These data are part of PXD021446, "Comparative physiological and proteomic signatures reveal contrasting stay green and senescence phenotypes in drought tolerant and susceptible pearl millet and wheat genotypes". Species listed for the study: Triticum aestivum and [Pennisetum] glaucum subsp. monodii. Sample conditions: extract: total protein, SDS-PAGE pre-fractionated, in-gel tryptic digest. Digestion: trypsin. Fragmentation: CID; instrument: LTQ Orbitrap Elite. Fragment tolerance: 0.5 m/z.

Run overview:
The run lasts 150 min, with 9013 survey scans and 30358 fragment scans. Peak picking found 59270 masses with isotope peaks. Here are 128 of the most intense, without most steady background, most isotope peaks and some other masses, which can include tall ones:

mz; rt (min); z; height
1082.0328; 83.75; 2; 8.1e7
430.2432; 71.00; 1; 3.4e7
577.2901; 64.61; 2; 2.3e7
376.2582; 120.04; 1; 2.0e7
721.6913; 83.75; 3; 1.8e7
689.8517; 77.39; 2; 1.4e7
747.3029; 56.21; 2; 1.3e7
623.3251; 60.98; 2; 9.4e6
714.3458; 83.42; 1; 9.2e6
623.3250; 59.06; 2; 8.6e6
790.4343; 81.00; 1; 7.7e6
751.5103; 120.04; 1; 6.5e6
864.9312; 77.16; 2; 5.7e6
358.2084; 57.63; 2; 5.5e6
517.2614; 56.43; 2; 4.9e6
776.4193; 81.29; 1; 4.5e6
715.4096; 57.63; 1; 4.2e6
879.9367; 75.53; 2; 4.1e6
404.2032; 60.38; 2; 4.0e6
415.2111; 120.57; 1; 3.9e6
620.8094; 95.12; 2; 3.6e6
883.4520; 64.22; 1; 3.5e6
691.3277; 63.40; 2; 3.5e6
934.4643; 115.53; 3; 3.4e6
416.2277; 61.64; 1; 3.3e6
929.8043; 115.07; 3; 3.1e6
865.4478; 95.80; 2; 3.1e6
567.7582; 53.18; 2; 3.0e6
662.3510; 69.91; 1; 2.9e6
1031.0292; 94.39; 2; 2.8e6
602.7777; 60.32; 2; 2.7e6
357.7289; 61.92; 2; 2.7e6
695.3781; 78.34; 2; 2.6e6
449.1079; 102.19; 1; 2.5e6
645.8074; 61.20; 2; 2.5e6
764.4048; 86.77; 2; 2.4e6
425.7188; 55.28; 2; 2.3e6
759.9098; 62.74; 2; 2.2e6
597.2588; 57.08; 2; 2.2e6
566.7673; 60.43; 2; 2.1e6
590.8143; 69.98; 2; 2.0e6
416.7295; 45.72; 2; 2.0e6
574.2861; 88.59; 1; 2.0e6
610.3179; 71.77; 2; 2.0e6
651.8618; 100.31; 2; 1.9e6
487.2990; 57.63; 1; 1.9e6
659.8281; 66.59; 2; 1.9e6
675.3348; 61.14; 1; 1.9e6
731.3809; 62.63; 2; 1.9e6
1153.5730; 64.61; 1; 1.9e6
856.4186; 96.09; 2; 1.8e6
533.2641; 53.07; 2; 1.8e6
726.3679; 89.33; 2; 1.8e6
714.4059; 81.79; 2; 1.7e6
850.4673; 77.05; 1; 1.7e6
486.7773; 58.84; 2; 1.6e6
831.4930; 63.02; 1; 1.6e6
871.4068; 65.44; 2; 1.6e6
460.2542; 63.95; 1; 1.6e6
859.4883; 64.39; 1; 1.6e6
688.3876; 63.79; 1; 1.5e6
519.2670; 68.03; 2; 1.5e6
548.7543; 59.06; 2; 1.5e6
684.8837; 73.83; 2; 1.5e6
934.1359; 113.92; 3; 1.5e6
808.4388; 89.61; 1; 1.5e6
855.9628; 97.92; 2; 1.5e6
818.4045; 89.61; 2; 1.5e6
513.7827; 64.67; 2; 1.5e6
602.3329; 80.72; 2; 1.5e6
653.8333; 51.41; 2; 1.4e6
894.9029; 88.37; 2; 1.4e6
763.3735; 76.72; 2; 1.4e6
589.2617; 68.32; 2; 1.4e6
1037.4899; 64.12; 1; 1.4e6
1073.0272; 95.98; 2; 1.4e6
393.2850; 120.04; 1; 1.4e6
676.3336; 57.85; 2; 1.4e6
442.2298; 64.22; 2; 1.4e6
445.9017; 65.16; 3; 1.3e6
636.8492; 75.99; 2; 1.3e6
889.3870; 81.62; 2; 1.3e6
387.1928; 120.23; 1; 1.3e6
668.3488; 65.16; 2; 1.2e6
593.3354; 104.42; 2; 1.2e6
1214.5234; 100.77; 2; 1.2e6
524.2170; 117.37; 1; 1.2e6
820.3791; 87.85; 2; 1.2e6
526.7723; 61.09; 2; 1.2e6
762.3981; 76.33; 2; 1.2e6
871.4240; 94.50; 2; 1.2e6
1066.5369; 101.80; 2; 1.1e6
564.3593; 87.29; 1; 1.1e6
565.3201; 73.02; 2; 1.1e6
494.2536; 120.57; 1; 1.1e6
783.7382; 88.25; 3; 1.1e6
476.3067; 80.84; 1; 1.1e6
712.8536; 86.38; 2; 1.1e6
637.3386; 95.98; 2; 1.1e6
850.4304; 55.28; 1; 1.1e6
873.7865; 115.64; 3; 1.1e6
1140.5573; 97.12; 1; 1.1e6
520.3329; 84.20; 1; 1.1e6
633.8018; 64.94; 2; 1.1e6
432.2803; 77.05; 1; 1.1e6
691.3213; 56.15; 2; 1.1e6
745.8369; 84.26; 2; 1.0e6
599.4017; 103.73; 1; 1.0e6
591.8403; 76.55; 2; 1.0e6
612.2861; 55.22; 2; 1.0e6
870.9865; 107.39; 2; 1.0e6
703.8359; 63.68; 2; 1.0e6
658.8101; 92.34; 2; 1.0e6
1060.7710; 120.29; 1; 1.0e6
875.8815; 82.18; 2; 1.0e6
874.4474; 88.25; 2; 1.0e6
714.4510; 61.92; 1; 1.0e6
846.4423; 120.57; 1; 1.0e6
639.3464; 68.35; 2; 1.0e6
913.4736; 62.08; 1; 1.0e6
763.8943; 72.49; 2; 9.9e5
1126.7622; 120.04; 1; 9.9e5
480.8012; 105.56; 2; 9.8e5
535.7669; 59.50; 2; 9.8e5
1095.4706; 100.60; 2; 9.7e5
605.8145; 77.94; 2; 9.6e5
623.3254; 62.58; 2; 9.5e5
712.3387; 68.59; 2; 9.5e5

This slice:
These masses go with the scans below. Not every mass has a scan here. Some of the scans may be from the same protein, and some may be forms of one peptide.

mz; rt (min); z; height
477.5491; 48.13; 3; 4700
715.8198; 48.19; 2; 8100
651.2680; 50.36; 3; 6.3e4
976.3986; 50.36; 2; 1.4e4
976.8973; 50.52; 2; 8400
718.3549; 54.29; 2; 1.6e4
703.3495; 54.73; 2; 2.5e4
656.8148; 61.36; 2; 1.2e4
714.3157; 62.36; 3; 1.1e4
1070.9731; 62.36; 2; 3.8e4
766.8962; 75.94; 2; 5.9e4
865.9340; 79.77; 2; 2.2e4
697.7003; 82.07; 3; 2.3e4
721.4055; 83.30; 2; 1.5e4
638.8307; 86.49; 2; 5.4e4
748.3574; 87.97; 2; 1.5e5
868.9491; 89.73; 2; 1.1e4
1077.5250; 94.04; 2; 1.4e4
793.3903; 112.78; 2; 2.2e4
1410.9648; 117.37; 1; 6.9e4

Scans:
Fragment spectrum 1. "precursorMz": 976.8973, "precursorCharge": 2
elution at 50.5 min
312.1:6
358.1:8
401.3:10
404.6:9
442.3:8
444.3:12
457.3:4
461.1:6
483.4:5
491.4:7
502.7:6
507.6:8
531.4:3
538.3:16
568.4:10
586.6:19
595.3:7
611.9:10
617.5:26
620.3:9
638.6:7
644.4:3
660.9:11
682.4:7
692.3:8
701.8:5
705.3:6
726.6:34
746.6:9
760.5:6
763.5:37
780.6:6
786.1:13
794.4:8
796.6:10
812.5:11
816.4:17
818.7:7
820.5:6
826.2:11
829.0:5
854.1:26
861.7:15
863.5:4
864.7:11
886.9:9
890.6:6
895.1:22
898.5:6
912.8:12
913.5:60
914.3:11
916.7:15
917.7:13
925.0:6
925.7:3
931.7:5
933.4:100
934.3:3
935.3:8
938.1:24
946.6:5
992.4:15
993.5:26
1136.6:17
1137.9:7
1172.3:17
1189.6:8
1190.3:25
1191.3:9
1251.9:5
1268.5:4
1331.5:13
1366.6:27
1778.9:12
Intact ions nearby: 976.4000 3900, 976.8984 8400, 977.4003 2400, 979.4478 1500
Top hit: RQEAYDEEDDDEGGAPR selected as M+1 - tentative
Source protein: Uncharacterized protein (CFC21_088637, A0A9R1IK08, Triticum aestivum), if the peptide is right
Explained peaks:
913.5	y9-H2O
763.5	b6
1366.6	b11
586.6	y11-H2O 2+ or y6
816.4	y8
1136.6	b9
1778.9	y16-NH3
914.3	y9-H2O iso1
568.4	y6-H2O
1189.6	y11
898.5	y16 2+

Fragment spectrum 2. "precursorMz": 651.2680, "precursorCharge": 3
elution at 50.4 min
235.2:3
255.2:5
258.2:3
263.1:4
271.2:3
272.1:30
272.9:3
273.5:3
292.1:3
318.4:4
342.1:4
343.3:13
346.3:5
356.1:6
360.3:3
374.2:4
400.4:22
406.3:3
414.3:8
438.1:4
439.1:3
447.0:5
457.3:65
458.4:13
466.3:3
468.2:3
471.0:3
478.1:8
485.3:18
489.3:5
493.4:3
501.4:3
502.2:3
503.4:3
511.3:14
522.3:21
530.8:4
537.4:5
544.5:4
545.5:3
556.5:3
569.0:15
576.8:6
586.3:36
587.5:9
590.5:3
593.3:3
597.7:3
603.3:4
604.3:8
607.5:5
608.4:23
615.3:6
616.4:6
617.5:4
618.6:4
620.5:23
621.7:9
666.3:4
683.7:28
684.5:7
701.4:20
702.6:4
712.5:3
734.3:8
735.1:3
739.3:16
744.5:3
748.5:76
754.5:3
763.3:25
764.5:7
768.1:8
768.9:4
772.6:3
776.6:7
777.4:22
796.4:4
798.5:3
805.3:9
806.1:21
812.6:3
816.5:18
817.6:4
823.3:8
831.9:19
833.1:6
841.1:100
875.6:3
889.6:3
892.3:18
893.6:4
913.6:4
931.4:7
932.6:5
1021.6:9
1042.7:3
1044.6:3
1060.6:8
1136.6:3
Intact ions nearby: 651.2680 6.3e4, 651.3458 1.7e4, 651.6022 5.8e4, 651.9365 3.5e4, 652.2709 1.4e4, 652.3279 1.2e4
Top hit: RQEAYDEEDDDEGGAPR - firm
Source protein: Uncharacterized protein (CFC21_088637, A0A9R1IK08, Triticum aestivum)
Explained peaks:
841.1	b15 2+
748.5	b12 2+
457.3	y5
586.3	y6
272.1	y2
683.7	b11 2+
763.3	b6
620.5	a5
400.4	y4 or y8-NH3 2+
701.4	y7
831.9	b15-H2O 2+
816.5	y8
892.3	b7
485.3	b4
739.3	b12-H2O 2+
569.0	b9 2+
511.3	b8 2+
458.4	y5 iso1
343.3	y3
1021.6	b8
805.3	b14 2+
587.5	y6 iso1
768.1	b13-H2O 2+
1060.6	y10
414.3	b3
764.5	b6 iso1
931.4	y9
932.6	y9 iso1
817.6	y8 iso1
702.6	y7 iso1
1136.6	b9

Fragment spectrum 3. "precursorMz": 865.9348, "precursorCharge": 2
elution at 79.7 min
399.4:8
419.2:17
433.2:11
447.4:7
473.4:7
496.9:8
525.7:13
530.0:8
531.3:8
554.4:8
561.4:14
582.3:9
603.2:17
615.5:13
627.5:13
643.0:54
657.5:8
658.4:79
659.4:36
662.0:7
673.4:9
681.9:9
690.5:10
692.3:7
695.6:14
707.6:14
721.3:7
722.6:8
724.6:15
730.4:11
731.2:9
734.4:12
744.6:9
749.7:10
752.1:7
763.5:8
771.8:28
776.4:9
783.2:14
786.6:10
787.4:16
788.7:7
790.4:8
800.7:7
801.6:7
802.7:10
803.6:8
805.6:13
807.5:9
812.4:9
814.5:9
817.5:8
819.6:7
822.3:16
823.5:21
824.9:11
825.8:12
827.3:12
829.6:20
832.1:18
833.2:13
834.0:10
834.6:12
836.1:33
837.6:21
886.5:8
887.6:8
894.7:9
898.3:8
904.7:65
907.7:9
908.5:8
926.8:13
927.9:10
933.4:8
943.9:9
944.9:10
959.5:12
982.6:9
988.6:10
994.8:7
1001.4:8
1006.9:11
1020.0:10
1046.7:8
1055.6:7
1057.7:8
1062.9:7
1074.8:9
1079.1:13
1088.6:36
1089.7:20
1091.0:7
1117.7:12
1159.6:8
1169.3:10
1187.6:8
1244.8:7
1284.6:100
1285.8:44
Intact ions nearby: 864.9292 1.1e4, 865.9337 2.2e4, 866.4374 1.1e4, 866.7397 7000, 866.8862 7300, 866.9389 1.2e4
Top hit: LIGYPVSDDIPQEER - firm
Source protein: Fe2OG dioxygenase domain-containing protein (LOC123159705, A0A3B6SKY3, Triticum aestivum)
Explained peaks:
1284.6	y11
658.4	y5
643.0	y11 2+
1285.8	y11 iso1
1088.6	y9
659.4	y5 iso1
1089.7	y9 iso1
561.4	y4
615.5	a6
730.4	b7
433.2	y3
886.5	y7
817.5	a8
1187.6	y10
1001.4	y8
1055.6	b10-H2O
447.4	b4

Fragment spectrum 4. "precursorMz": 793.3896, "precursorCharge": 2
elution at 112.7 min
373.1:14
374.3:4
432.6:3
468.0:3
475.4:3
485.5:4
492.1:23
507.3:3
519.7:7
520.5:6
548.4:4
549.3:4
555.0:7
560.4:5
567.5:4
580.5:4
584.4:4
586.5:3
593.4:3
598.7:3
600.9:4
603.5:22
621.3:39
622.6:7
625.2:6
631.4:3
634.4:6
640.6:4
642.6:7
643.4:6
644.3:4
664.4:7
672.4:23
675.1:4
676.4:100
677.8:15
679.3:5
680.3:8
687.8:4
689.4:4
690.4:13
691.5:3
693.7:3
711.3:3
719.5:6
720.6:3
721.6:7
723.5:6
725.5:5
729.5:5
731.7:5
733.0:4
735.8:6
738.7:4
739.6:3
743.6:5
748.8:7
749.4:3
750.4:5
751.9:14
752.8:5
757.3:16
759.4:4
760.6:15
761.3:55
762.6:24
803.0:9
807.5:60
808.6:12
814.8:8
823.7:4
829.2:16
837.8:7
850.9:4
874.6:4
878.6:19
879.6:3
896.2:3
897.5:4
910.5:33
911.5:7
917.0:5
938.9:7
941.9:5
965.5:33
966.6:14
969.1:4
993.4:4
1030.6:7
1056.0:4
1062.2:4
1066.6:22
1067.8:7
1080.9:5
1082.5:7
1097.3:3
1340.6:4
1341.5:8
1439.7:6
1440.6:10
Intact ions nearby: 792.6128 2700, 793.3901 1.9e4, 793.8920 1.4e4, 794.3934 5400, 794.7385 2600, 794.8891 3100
Top hit: [Gln->pyro-Glu]-QFNFTSAMPFSVVK - firm
Source protein: Bet v I/Major latex protein domain-containing protein (CFC21_025032, A0A9R1EIA2, Triticum aestivum)
Explained peaks:
676.4	y6
807.5	y7
761.3	b7-H2O
621.3	b5
965.5	y9
910.5	b8
492.1	a4
1066.6	y10
878.6	y8
373.1	b3
966.6	y9 iso1
690.4	b6-H2O
808.6	y7 iso1
680.3	a6
911.5	b8 iso1
1067.8	y10 iso1
1439.7	b13
1340.6	b12
593.4	a5
879.6	y8 iso1
691.5	b6-H2O iso1

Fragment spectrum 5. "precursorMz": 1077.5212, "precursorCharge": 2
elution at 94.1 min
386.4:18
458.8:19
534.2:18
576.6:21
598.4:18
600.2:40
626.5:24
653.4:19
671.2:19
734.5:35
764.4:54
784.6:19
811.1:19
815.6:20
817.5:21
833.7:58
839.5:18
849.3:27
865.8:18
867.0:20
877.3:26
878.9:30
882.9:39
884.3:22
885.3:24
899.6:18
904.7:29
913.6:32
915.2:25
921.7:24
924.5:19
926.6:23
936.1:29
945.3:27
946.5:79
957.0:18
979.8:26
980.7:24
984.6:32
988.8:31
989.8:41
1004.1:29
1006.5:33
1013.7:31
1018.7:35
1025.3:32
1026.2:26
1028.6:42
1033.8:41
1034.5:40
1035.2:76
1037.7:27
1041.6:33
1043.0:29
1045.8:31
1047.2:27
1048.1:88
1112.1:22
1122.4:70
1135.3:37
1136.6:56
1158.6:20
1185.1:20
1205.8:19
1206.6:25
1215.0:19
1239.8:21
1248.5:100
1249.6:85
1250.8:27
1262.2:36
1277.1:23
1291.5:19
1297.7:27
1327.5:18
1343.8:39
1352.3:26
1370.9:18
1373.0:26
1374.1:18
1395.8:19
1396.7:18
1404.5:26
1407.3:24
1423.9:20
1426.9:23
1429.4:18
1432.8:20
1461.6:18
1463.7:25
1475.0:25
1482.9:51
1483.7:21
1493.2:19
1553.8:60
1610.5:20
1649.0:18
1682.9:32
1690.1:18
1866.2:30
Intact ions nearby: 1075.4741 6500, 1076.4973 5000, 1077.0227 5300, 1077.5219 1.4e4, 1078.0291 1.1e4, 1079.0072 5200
Top hit: LQTQEASFLEELTETNSGR selected as M+1 - firm
Source protein: WIT1/2 N-terminal helical bundle domain-containing protein (CFC21_055300, A0A9R1GG89, Triticum aestivum)
Explained peaks:
1248.5	y11
1249.6	y11 iso1
1553.8	y14
764.4	y7
1482.9	y13
600.2	b5
1135.3	y10
1018.7	b9
1006.5	y9
1682.9	y15
877.3	y8
1483.7	y13 iso1
653.4	b6-H2O
671.2	b6
1395.8	y12
1396.7	y12 iso1
534.2	y5

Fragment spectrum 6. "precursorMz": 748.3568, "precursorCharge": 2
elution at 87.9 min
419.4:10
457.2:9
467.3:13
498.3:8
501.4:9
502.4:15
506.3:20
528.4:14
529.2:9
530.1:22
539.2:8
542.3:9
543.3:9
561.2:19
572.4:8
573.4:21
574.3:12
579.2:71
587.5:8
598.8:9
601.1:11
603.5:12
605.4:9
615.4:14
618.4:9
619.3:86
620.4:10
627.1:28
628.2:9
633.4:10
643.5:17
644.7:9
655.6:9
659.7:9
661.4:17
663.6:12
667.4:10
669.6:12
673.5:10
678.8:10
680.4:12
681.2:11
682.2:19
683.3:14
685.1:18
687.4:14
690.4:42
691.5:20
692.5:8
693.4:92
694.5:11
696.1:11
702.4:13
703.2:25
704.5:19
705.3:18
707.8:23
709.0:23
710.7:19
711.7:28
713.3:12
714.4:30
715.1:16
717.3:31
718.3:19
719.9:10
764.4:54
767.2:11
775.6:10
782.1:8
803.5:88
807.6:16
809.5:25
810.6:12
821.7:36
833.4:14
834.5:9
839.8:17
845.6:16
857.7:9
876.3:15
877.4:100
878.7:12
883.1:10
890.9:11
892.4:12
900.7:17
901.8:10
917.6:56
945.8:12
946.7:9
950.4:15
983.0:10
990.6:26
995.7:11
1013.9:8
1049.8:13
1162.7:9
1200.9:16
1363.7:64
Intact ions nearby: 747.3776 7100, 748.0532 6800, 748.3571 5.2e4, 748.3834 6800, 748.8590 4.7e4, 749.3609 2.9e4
Top hit: AAEAYLIANPDAYN - firm
Source protein: Bet v I/Major latex protein domain-containing protein (CFC21_025032, A0A9R1EIA2, Triticum aestivum)
Explained peaks:
877.4	y8
693.4	y6
803.5	b8
619.3	b6
579.2	y5
1363.7	b13
917.6	b9
764.4	y7
714.4	b7-H2O
990.6	y9
506.3	b5
561.2	y5-H2O
694.5	y6 iso1
620.4	b6 iso1

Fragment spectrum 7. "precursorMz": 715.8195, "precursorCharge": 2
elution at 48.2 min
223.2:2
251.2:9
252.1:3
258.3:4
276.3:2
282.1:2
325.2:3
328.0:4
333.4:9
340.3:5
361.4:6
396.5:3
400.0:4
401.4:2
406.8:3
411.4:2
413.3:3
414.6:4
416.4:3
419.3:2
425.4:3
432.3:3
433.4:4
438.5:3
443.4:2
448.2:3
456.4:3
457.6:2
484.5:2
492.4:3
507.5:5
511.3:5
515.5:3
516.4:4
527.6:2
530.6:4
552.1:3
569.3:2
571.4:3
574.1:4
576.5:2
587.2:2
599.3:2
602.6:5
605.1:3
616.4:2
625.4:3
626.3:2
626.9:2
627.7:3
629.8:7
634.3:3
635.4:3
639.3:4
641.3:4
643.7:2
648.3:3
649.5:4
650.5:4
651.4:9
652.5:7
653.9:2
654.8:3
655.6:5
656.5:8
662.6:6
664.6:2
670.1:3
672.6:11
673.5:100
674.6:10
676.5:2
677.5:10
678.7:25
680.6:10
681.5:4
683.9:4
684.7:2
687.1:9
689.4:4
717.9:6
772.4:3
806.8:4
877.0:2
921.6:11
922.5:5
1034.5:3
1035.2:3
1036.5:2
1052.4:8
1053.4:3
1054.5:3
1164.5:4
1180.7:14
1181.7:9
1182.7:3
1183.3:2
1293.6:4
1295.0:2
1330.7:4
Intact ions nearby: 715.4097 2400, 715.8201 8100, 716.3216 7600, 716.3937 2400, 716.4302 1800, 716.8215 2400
Top hit: HLQMDETQDASR - good
Source protein: Histone-lysine N-methyltransferase (CFC21_008517, A0A9R1ISN6, Triticum aestivum)
Explained peaks:
1180.7	y10
921.6	y8
677.5	y6
251.2	b2
333.4	y3
1181.7	y10 iso1
361.4	b3-H2O
922.5	y8 iso1
1034.5	y9-H2O
492.4	b4-H2O
625.4	b5
448.2	y4
576.5	y5

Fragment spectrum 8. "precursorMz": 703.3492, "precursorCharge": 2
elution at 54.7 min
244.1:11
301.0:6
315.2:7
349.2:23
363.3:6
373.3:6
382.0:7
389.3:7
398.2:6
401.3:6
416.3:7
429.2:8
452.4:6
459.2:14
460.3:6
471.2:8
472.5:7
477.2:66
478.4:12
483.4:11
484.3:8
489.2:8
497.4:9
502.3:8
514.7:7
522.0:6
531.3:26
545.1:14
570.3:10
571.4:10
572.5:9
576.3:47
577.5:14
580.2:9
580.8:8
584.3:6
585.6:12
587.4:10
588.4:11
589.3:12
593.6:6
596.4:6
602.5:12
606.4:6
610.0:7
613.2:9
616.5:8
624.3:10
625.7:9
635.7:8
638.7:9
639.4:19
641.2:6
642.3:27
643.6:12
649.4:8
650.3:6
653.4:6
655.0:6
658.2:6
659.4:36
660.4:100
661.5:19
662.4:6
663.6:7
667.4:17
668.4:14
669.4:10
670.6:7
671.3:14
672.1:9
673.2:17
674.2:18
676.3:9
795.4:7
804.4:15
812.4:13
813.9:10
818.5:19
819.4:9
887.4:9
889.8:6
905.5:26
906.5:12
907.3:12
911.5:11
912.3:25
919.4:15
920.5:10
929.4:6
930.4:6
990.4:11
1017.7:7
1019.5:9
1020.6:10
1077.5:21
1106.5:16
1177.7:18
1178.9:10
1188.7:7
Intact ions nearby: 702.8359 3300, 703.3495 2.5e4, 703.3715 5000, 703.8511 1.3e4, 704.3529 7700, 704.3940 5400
Top hit: SAGLSADGSDGVK[Carbamyl]AK - fair or SAGLSADGSDGVKAK[Carbamyl] - speculative or EVASNSELVQSSR - speculative
Source protein: a variant or close relative of Histone-lysine N-methyltransferase (CFC21_008517, A0A9R1ISN6, Triticum aestivum)
Explained peaks, assuming the first:
660.4	y6
659.4	b8
642.3	y6-H2O
1077.5	y11
661.5	y6 iso1
804.4	y8
919.4	y9
459.2	a6
990.4	y10
920.5	y9 iso1
624.3	y13 2+
389.3	y3
416.3	b5
398.2	b5-H2O
641.2	b8-H2O
584.3	b7-H2O

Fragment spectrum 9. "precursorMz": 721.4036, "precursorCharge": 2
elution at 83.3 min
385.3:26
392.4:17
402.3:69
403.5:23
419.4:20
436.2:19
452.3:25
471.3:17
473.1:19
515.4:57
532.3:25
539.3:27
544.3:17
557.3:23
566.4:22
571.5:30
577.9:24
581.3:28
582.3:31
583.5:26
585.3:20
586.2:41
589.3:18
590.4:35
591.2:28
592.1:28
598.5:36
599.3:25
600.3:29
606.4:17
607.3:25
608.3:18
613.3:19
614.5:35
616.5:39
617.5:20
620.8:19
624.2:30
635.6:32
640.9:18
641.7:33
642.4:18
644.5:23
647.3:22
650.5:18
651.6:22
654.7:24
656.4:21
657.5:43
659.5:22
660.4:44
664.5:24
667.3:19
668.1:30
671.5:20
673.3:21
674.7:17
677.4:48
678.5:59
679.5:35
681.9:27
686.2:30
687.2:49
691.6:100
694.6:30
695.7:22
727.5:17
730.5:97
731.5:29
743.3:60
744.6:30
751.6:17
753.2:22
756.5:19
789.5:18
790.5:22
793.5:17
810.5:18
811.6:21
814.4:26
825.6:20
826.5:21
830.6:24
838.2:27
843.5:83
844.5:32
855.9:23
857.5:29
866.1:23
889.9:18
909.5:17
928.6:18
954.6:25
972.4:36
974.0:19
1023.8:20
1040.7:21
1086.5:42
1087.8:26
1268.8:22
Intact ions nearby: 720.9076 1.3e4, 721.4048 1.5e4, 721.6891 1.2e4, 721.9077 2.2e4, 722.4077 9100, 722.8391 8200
Top hit: ELINELNTIQVR - firm
Source protein: WIT1/2 N-terminal helical bundle domain-containing protein (CFC21_055300, A0A9R1GG89, Triticum aestivum)
Explained peaks:
730.5	y6
843.5	y7
402.3	y3
515.4	y4
1086.5	y9
616.5	y5
844.5	y7 iso1
731.5	y6 iso1
581.3	b5-H2O
385.3	y3-NH3
599.3	b5
452.3	b4-H2O
954.6	y8-H2O
1040.7	b9
826.5	b7 or y7-NH3
617.5	y5 iso1

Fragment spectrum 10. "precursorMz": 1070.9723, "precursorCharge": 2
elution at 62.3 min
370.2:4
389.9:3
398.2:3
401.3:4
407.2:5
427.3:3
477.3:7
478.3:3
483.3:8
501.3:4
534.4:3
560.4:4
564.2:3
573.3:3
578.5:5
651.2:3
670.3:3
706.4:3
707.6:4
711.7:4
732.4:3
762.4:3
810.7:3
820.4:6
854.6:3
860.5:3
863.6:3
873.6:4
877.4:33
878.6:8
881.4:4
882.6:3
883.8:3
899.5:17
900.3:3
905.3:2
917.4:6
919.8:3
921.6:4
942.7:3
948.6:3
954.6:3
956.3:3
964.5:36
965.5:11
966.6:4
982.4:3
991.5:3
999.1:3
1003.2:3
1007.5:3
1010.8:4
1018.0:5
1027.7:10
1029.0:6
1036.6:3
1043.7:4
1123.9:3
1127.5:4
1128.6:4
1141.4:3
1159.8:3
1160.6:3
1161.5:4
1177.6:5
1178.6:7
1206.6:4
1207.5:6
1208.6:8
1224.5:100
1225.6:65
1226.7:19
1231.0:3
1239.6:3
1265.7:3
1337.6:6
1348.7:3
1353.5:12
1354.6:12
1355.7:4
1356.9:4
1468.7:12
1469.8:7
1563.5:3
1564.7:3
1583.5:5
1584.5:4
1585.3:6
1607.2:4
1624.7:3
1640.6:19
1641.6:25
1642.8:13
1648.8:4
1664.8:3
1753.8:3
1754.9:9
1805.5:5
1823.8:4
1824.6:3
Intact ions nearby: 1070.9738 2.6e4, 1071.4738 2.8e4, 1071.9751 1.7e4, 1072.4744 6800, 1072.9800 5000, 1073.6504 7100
Top hit: SGATALGDDEPYSGNQTSASGR - firm
Source protein: Histone-lysine N-methyltransferase (CFC21_008517, A0A9R1ISN6, Triticum aestivum)
Explained peaks:
1224.5	y12
1225.6	y12 iso1
964.5	y10
877.4	y9
1640.6	y16
899.5	b10-H2O
1354.6	y13 iso1
1353.5	y13
1468.7	y14
965.5	y10 iso1
1027.7	y21 2+
483.3	b6-H2O
878.6	y9 iso1
477.3	y5
1469.8	y14 iso1
820.4	y8
917.4	b10
1177.6	b12
1206.6	y12-H2O
1127.5	y11
370.2	b5-H2O
501.3	b6
706.4	y7
1753.8	y17
860.5	y9-NH3
1664.8	b17
478.3	y5 iso1
900.3	b10-H2O iso1

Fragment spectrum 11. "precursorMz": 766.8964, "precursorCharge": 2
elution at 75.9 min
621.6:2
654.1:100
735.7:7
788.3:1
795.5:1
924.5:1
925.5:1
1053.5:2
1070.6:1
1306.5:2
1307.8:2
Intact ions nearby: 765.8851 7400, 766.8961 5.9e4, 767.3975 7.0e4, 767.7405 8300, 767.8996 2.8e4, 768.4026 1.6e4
Top hit: LLPGVEEGEYEVAK - good
Source protein: Bet v I/Major latex protein domain-containing protein (CFC21_025032, A0A9R1EIA2, Triticum aestivum)
Explained peaks:
654.1	y12 2+
1053.5	y9
795.5	b8

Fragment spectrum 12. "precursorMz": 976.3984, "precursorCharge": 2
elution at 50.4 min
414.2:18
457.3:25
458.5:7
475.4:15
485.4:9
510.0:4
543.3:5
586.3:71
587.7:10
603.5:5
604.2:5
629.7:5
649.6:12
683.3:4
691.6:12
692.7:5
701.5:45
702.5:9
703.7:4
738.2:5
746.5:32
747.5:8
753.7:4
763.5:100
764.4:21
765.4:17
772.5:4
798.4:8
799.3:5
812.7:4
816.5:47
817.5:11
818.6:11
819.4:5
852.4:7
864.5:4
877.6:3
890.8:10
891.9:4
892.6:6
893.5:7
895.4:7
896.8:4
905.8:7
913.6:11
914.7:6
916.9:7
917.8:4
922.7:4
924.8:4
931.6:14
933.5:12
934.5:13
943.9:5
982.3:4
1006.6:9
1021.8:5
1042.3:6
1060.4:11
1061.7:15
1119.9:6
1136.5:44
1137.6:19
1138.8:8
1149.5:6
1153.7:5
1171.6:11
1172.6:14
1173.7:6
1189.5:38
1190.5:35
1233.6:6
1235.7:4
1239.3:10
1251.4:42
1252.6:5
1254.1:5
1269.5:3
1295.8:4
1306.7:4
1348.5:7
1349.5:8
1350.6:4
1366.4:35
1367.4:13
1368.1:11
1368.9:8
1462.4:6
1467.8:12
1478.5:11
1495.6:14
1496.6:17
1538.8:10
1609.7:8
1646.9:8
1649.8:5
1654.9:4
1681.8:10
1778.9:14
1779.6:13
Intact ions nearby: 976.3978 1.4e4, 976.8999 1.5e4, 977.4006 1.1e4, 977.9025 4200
Same neutral mass as scan 2, in a different charge state and at about the same time. Shared peaks include scan 2's b4, b6, b9, y6, y7, y8, y9 and y10.
Top hit: RQEAYDEEDDDEGGAPR - firm
Source protein: Uncharacterized protein (CFC21_088637, A0A9R1IK08, Triticum aestivum)
Explained peaks:
763.5	b6
586.3	y6
816.5	y8
701.5	y7
1136.5	b9
1251.4	b10
1189.5	y11
1366.4	b11
1190.5	y11 iso1
746.5	b6-NH3
457.3	y5 or a4
764.4	b6 iso1
1137.6	b9 iso1
414.2	b3
1495.6	b12
931.6	y9
1367.4	b11 iso1
1467.8	y13
1478.5	b12-NH3
1060.4	y10
817.5	y8 iso1
1538.8	y14
702.5	y7 iso1
485.4	b4
1609.7	b14
798.4	y8-H2O
1349.5	b11-NH3
747.5	b6-NH3 iso1
1348.5	b11-H2O
1233.6	b10-H2O
1042.3	y10-H2O
1252.6	b10 iso1
864.5	a7
1350.6	b11-NH3 iso1
683.3	y7-H2O

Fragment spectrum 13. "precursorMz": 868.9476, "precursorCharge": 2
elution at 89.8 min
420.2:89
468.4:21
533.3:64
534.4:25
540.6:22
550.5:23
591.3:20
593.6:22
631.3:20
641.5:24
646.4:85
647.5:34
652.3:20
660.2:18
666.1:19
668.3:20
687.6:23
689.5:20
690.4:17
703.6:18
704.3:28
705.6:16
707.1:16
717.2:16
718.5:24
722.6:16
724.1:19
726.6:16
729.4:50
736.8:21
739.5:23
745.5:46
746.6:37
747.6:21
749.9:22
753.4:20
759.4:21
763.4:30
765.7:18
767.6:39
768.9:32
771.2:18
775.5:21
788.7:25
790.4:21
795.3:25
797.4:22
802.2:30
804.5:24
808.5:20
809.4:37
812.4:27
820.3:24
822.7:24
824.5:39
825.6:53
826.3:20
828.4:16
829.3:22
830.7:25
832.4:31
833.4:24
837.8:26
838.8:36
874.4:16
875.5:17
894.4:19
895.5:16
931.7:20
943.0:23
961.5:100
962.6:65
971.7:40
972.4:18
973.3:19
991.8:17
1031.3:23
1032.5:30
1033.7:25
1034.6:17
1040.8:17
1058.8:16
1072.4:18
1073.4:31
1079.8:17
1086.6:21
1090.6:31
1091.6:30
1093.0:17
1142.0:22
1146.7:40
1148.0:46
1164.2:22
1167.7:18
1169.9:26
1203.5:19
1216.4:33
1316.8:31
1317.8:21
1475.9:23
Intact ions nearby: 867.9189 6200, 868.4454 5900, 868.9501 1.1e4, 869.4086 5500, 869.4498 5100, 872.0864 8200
Top hit: LFEAENASEVLLGTSR selected as M+1 - firm
Source protein: WIT1/2 N-terminal helical bundle domain-containing protein (CFC21_055300, A0A9R1GG89, Triticum aestivum)
Explained peaks:
961.5	y9
420.2	y4
646.4	y6
962.6	y9 iso1
533.3	y5
745.5	y7
1146.7	y11
647.5	y6 iso1
1090.6	b10
1316.8	b12
1032.5	y10
704.3	b6
534.4	y5 iso1
775.5	b7
1317.8	b12 iso1
874.4	y8

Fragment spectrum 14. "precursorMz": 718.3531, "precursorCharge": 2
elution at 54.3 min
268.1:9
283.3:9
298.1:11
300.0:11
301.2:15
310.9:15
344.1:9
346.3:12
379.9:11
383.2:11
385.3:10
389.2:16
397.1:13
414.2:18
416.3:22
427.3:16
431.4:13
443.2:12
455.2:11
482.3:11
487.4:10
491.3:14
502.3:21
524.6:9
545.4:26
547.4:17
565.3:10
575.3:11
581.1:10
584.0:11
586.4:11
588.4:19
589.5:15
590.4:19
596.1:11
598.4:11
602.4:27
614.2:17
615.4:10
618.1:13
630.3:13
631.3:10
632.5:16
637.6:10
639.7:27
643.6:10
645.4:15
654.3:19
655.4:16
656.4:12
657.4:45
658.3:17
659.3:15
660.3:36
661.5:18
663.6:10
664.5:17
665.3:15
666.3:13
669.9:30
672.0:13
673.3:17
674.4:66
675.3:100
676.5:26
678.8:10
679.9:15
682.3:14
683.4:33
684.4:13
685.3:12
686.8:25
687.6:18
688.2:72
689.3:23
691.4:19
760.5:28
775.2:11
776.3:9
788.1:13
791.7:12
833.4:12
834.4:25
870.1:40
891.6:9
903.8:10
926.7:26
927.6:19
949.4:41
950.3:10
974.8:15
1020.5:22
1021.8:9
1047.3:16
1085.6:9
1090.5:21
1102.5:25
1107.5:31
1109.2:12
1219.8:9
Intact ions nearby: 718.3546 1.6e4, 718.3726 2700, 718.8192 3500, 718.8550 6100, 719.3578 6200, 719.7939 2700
Top hit: SAGLSADSSDGVK[Carbamyl]AK - fair or SAGLSADSSDGVKAK[Carbamyl] - speculative
The site of the modification is ambiguous.
Source protein: Histone-lysine N-methyltransferase (CFC21_008517, A0A9R1ISN6, Triticum aestivum)
Explained peaks, assuming the first:
675.3	y14 2+
949.4	y9
660.3	y6
1107.5	y11
602.4	b7
545.4	y5
834.4	y8
1020.5	y10
416.3	b5
1090.5	y11-NH3
661.5	y6 iso1
301.2	a4
950.3	y9 iso1
487.4	b6

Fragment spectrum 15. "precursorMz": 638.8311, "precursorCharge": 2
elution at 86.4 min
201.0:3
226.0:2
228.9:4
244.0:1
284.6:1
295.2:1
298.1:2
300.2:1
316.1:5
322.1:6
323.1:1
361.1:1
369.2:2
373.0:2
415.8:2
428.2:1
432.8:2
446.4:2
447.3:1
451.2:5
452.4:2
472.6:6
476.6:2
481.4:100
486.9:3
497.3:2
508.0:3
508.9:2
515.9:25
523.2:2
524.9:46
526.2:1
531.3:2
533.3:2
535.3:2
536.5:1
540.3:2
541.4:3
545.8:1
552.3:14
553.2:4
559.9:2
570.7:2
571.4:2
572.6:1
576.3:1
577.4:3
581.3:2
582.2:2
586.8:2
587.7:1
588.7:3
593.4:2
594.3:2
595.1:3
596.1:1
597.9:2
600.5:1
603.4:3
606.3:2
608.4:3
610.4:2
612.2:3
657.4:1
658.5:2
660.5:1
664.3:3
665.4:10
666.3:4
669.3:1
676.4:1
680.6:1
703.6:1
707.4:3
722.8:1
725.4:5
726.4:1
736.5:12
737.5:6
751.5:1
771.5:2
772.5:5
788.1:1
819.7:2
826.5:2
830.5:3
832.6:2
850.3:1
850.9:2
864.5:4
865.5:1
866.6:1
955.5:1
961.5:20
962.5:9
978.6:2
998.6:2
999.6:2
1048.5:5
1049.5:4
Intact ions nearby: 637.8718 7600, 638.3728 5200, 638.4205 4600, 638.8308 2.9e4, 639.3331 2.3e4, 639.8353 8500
Top hit: no reliable match

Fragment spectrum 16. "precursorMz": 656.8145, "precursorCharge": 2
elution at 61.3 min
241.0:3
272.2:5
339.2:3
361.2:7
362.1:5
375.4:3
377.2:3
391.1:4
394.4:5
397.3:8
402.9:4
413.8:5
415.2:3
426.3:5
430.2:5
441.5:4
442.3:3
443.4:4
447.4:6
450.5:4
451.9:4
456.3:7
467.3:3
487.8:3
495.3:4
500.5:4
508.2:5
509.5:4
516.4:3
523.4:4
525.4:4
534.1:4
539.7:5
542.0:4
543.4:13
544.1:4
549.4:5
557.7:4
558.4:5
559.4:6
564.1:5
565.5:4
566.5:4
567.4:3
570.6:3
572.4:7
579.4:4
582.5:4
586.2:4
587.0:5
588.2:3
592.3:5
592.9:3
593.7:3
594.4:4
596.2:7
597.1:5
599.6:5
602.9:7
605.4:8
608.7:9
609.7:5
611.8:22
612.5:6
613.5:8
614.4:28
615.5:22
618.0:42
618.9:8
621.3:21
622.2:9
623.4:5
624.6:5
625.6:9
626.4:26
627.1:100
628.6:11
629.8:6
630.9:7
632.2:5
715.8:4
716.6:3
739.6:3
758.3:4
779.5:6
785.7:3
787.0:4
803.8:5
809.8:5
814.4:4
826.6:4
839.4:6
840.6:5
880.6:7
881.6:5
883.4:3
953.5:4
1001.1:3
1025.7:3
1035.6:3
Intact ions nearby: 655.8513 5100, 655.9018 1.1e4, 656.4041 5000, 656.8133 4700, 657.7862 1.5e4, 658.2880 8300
Top hit: none found

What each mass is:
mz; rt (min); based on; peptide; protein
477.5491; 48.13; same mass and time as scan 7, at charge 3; HLQMDETQDASR; Histone-lysine N-methyltransferase (A0A9R1ISN6)
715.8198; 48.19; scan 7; HLQMDETQDASR; Histone-lysine N-methyltransferase (A0A9R1ISN6)
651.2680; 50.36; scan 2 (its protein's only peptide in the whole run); RQEAYDEEDDDEGGAPR; Uncharacterized protein (A0A9R1IK08) (rests on one peptide)
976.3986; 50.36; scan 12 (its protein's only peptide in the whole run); RQEAYDEEDDDEGGAPR; Uncharacterized protein (A0A9R1IK08) (rests on one peptide)
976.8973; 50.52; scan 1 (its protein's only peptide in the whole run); RQEAYDEEDDDEGGAPR selected as M+1 (uncertain); Uncharacterized protein (A0A9R1IK08), if the peptide is right (rests on one peptide)
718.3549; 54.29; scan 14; SAGLSADSSDGVK[Carbamyl]AK (site uncertain); Histone-lysine N-methyltransferase (A0A9R1ISN6)
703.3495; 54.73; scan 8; SAGLSADGSDGVK[Carbamyl]AK (modification uncertain); a variant or close relative of Histone-lysine N-methyltransferase (A0A9R1ISN6)
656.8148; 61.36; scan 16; unlabelled; -
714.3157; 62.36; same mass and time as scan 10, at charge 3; SGATALGDDEPYSGNQTSASGR; Histone-lysine N-methyltransferase (A0A9R1ISN6)
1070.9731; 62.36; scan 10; SGATALGDDEPYSGNQTSASGR; Histone-lysine N-methyltransferase (A0A9R1ISN6)
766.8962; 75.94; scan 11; LLPGVEEGEYEVAK; Bet v I/Major latex protein domain-containing protein (A0A9R1EIA2)
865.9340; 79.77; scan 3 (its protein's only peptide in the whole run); LIGYPVSDDIPQEER; Fe2OG dioxygenase domain-containing protein (A0A3B6SKY3) (rests on one peptide)
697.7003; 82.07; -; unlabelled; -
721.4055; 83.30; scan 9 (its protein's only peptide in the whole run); ELINELNTIQVR; WIT1/2 N-terminal helical bundle domain-containing protein (A0A9R1GG89) (rests on one peptide)
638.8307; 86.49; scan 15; unlabelled; -
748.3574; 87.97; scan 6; AAEAYLIANPDAYN; Bet v I/Major latex protein domain-containing protein (A0A9R1EIA2)
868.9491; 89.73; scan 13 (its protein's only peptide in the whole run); LFEAENASEVLLGTSR selected as M+1; WIT1/2 N-terminal helical bundle domain-containing protein (A0A9R1GG89) (rests on one peptide)
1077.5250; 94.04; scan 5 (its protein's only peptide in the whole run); LQTQEASFLEELTETNSGR selected as M+1; WIT1/2 N-terminal helical bundle domain-containing protein (A0A9R1GG89) (rests on one peptide)
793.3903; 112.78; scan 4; [Gln->pyro-Glu]-QFNFTSAMPFSVVK; Bet v I/Major latex protein domain-containing protein (A0A9R1EIA2)
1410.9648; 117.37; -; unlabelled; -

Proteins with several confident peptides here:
- Scans 4, 6 and 11: 3 peptides of Bet v I/Major latex protein domain-containing protein (CFC21_025032, A0A9R1EIA2, Triticum aestivum). These scans cover residues 57-70, 124-137 and 148-161 of its 161 residues.
- Scans 5, 9 and 13: 3 peptides of WIT1/2 N-terminal helical bundle domain-containing protein (CFC21_055300, A0A9R1GG89, Triticum aestivum). These scans cover residues 227-273 of its 682 residues.
- Scans 7, 8, 10 and 14: 4 peptides of Histone-lysine N-methyltransferase (CFC21_008517, A0A9R1ISN6, Triticum aestivum) or of its close relatives.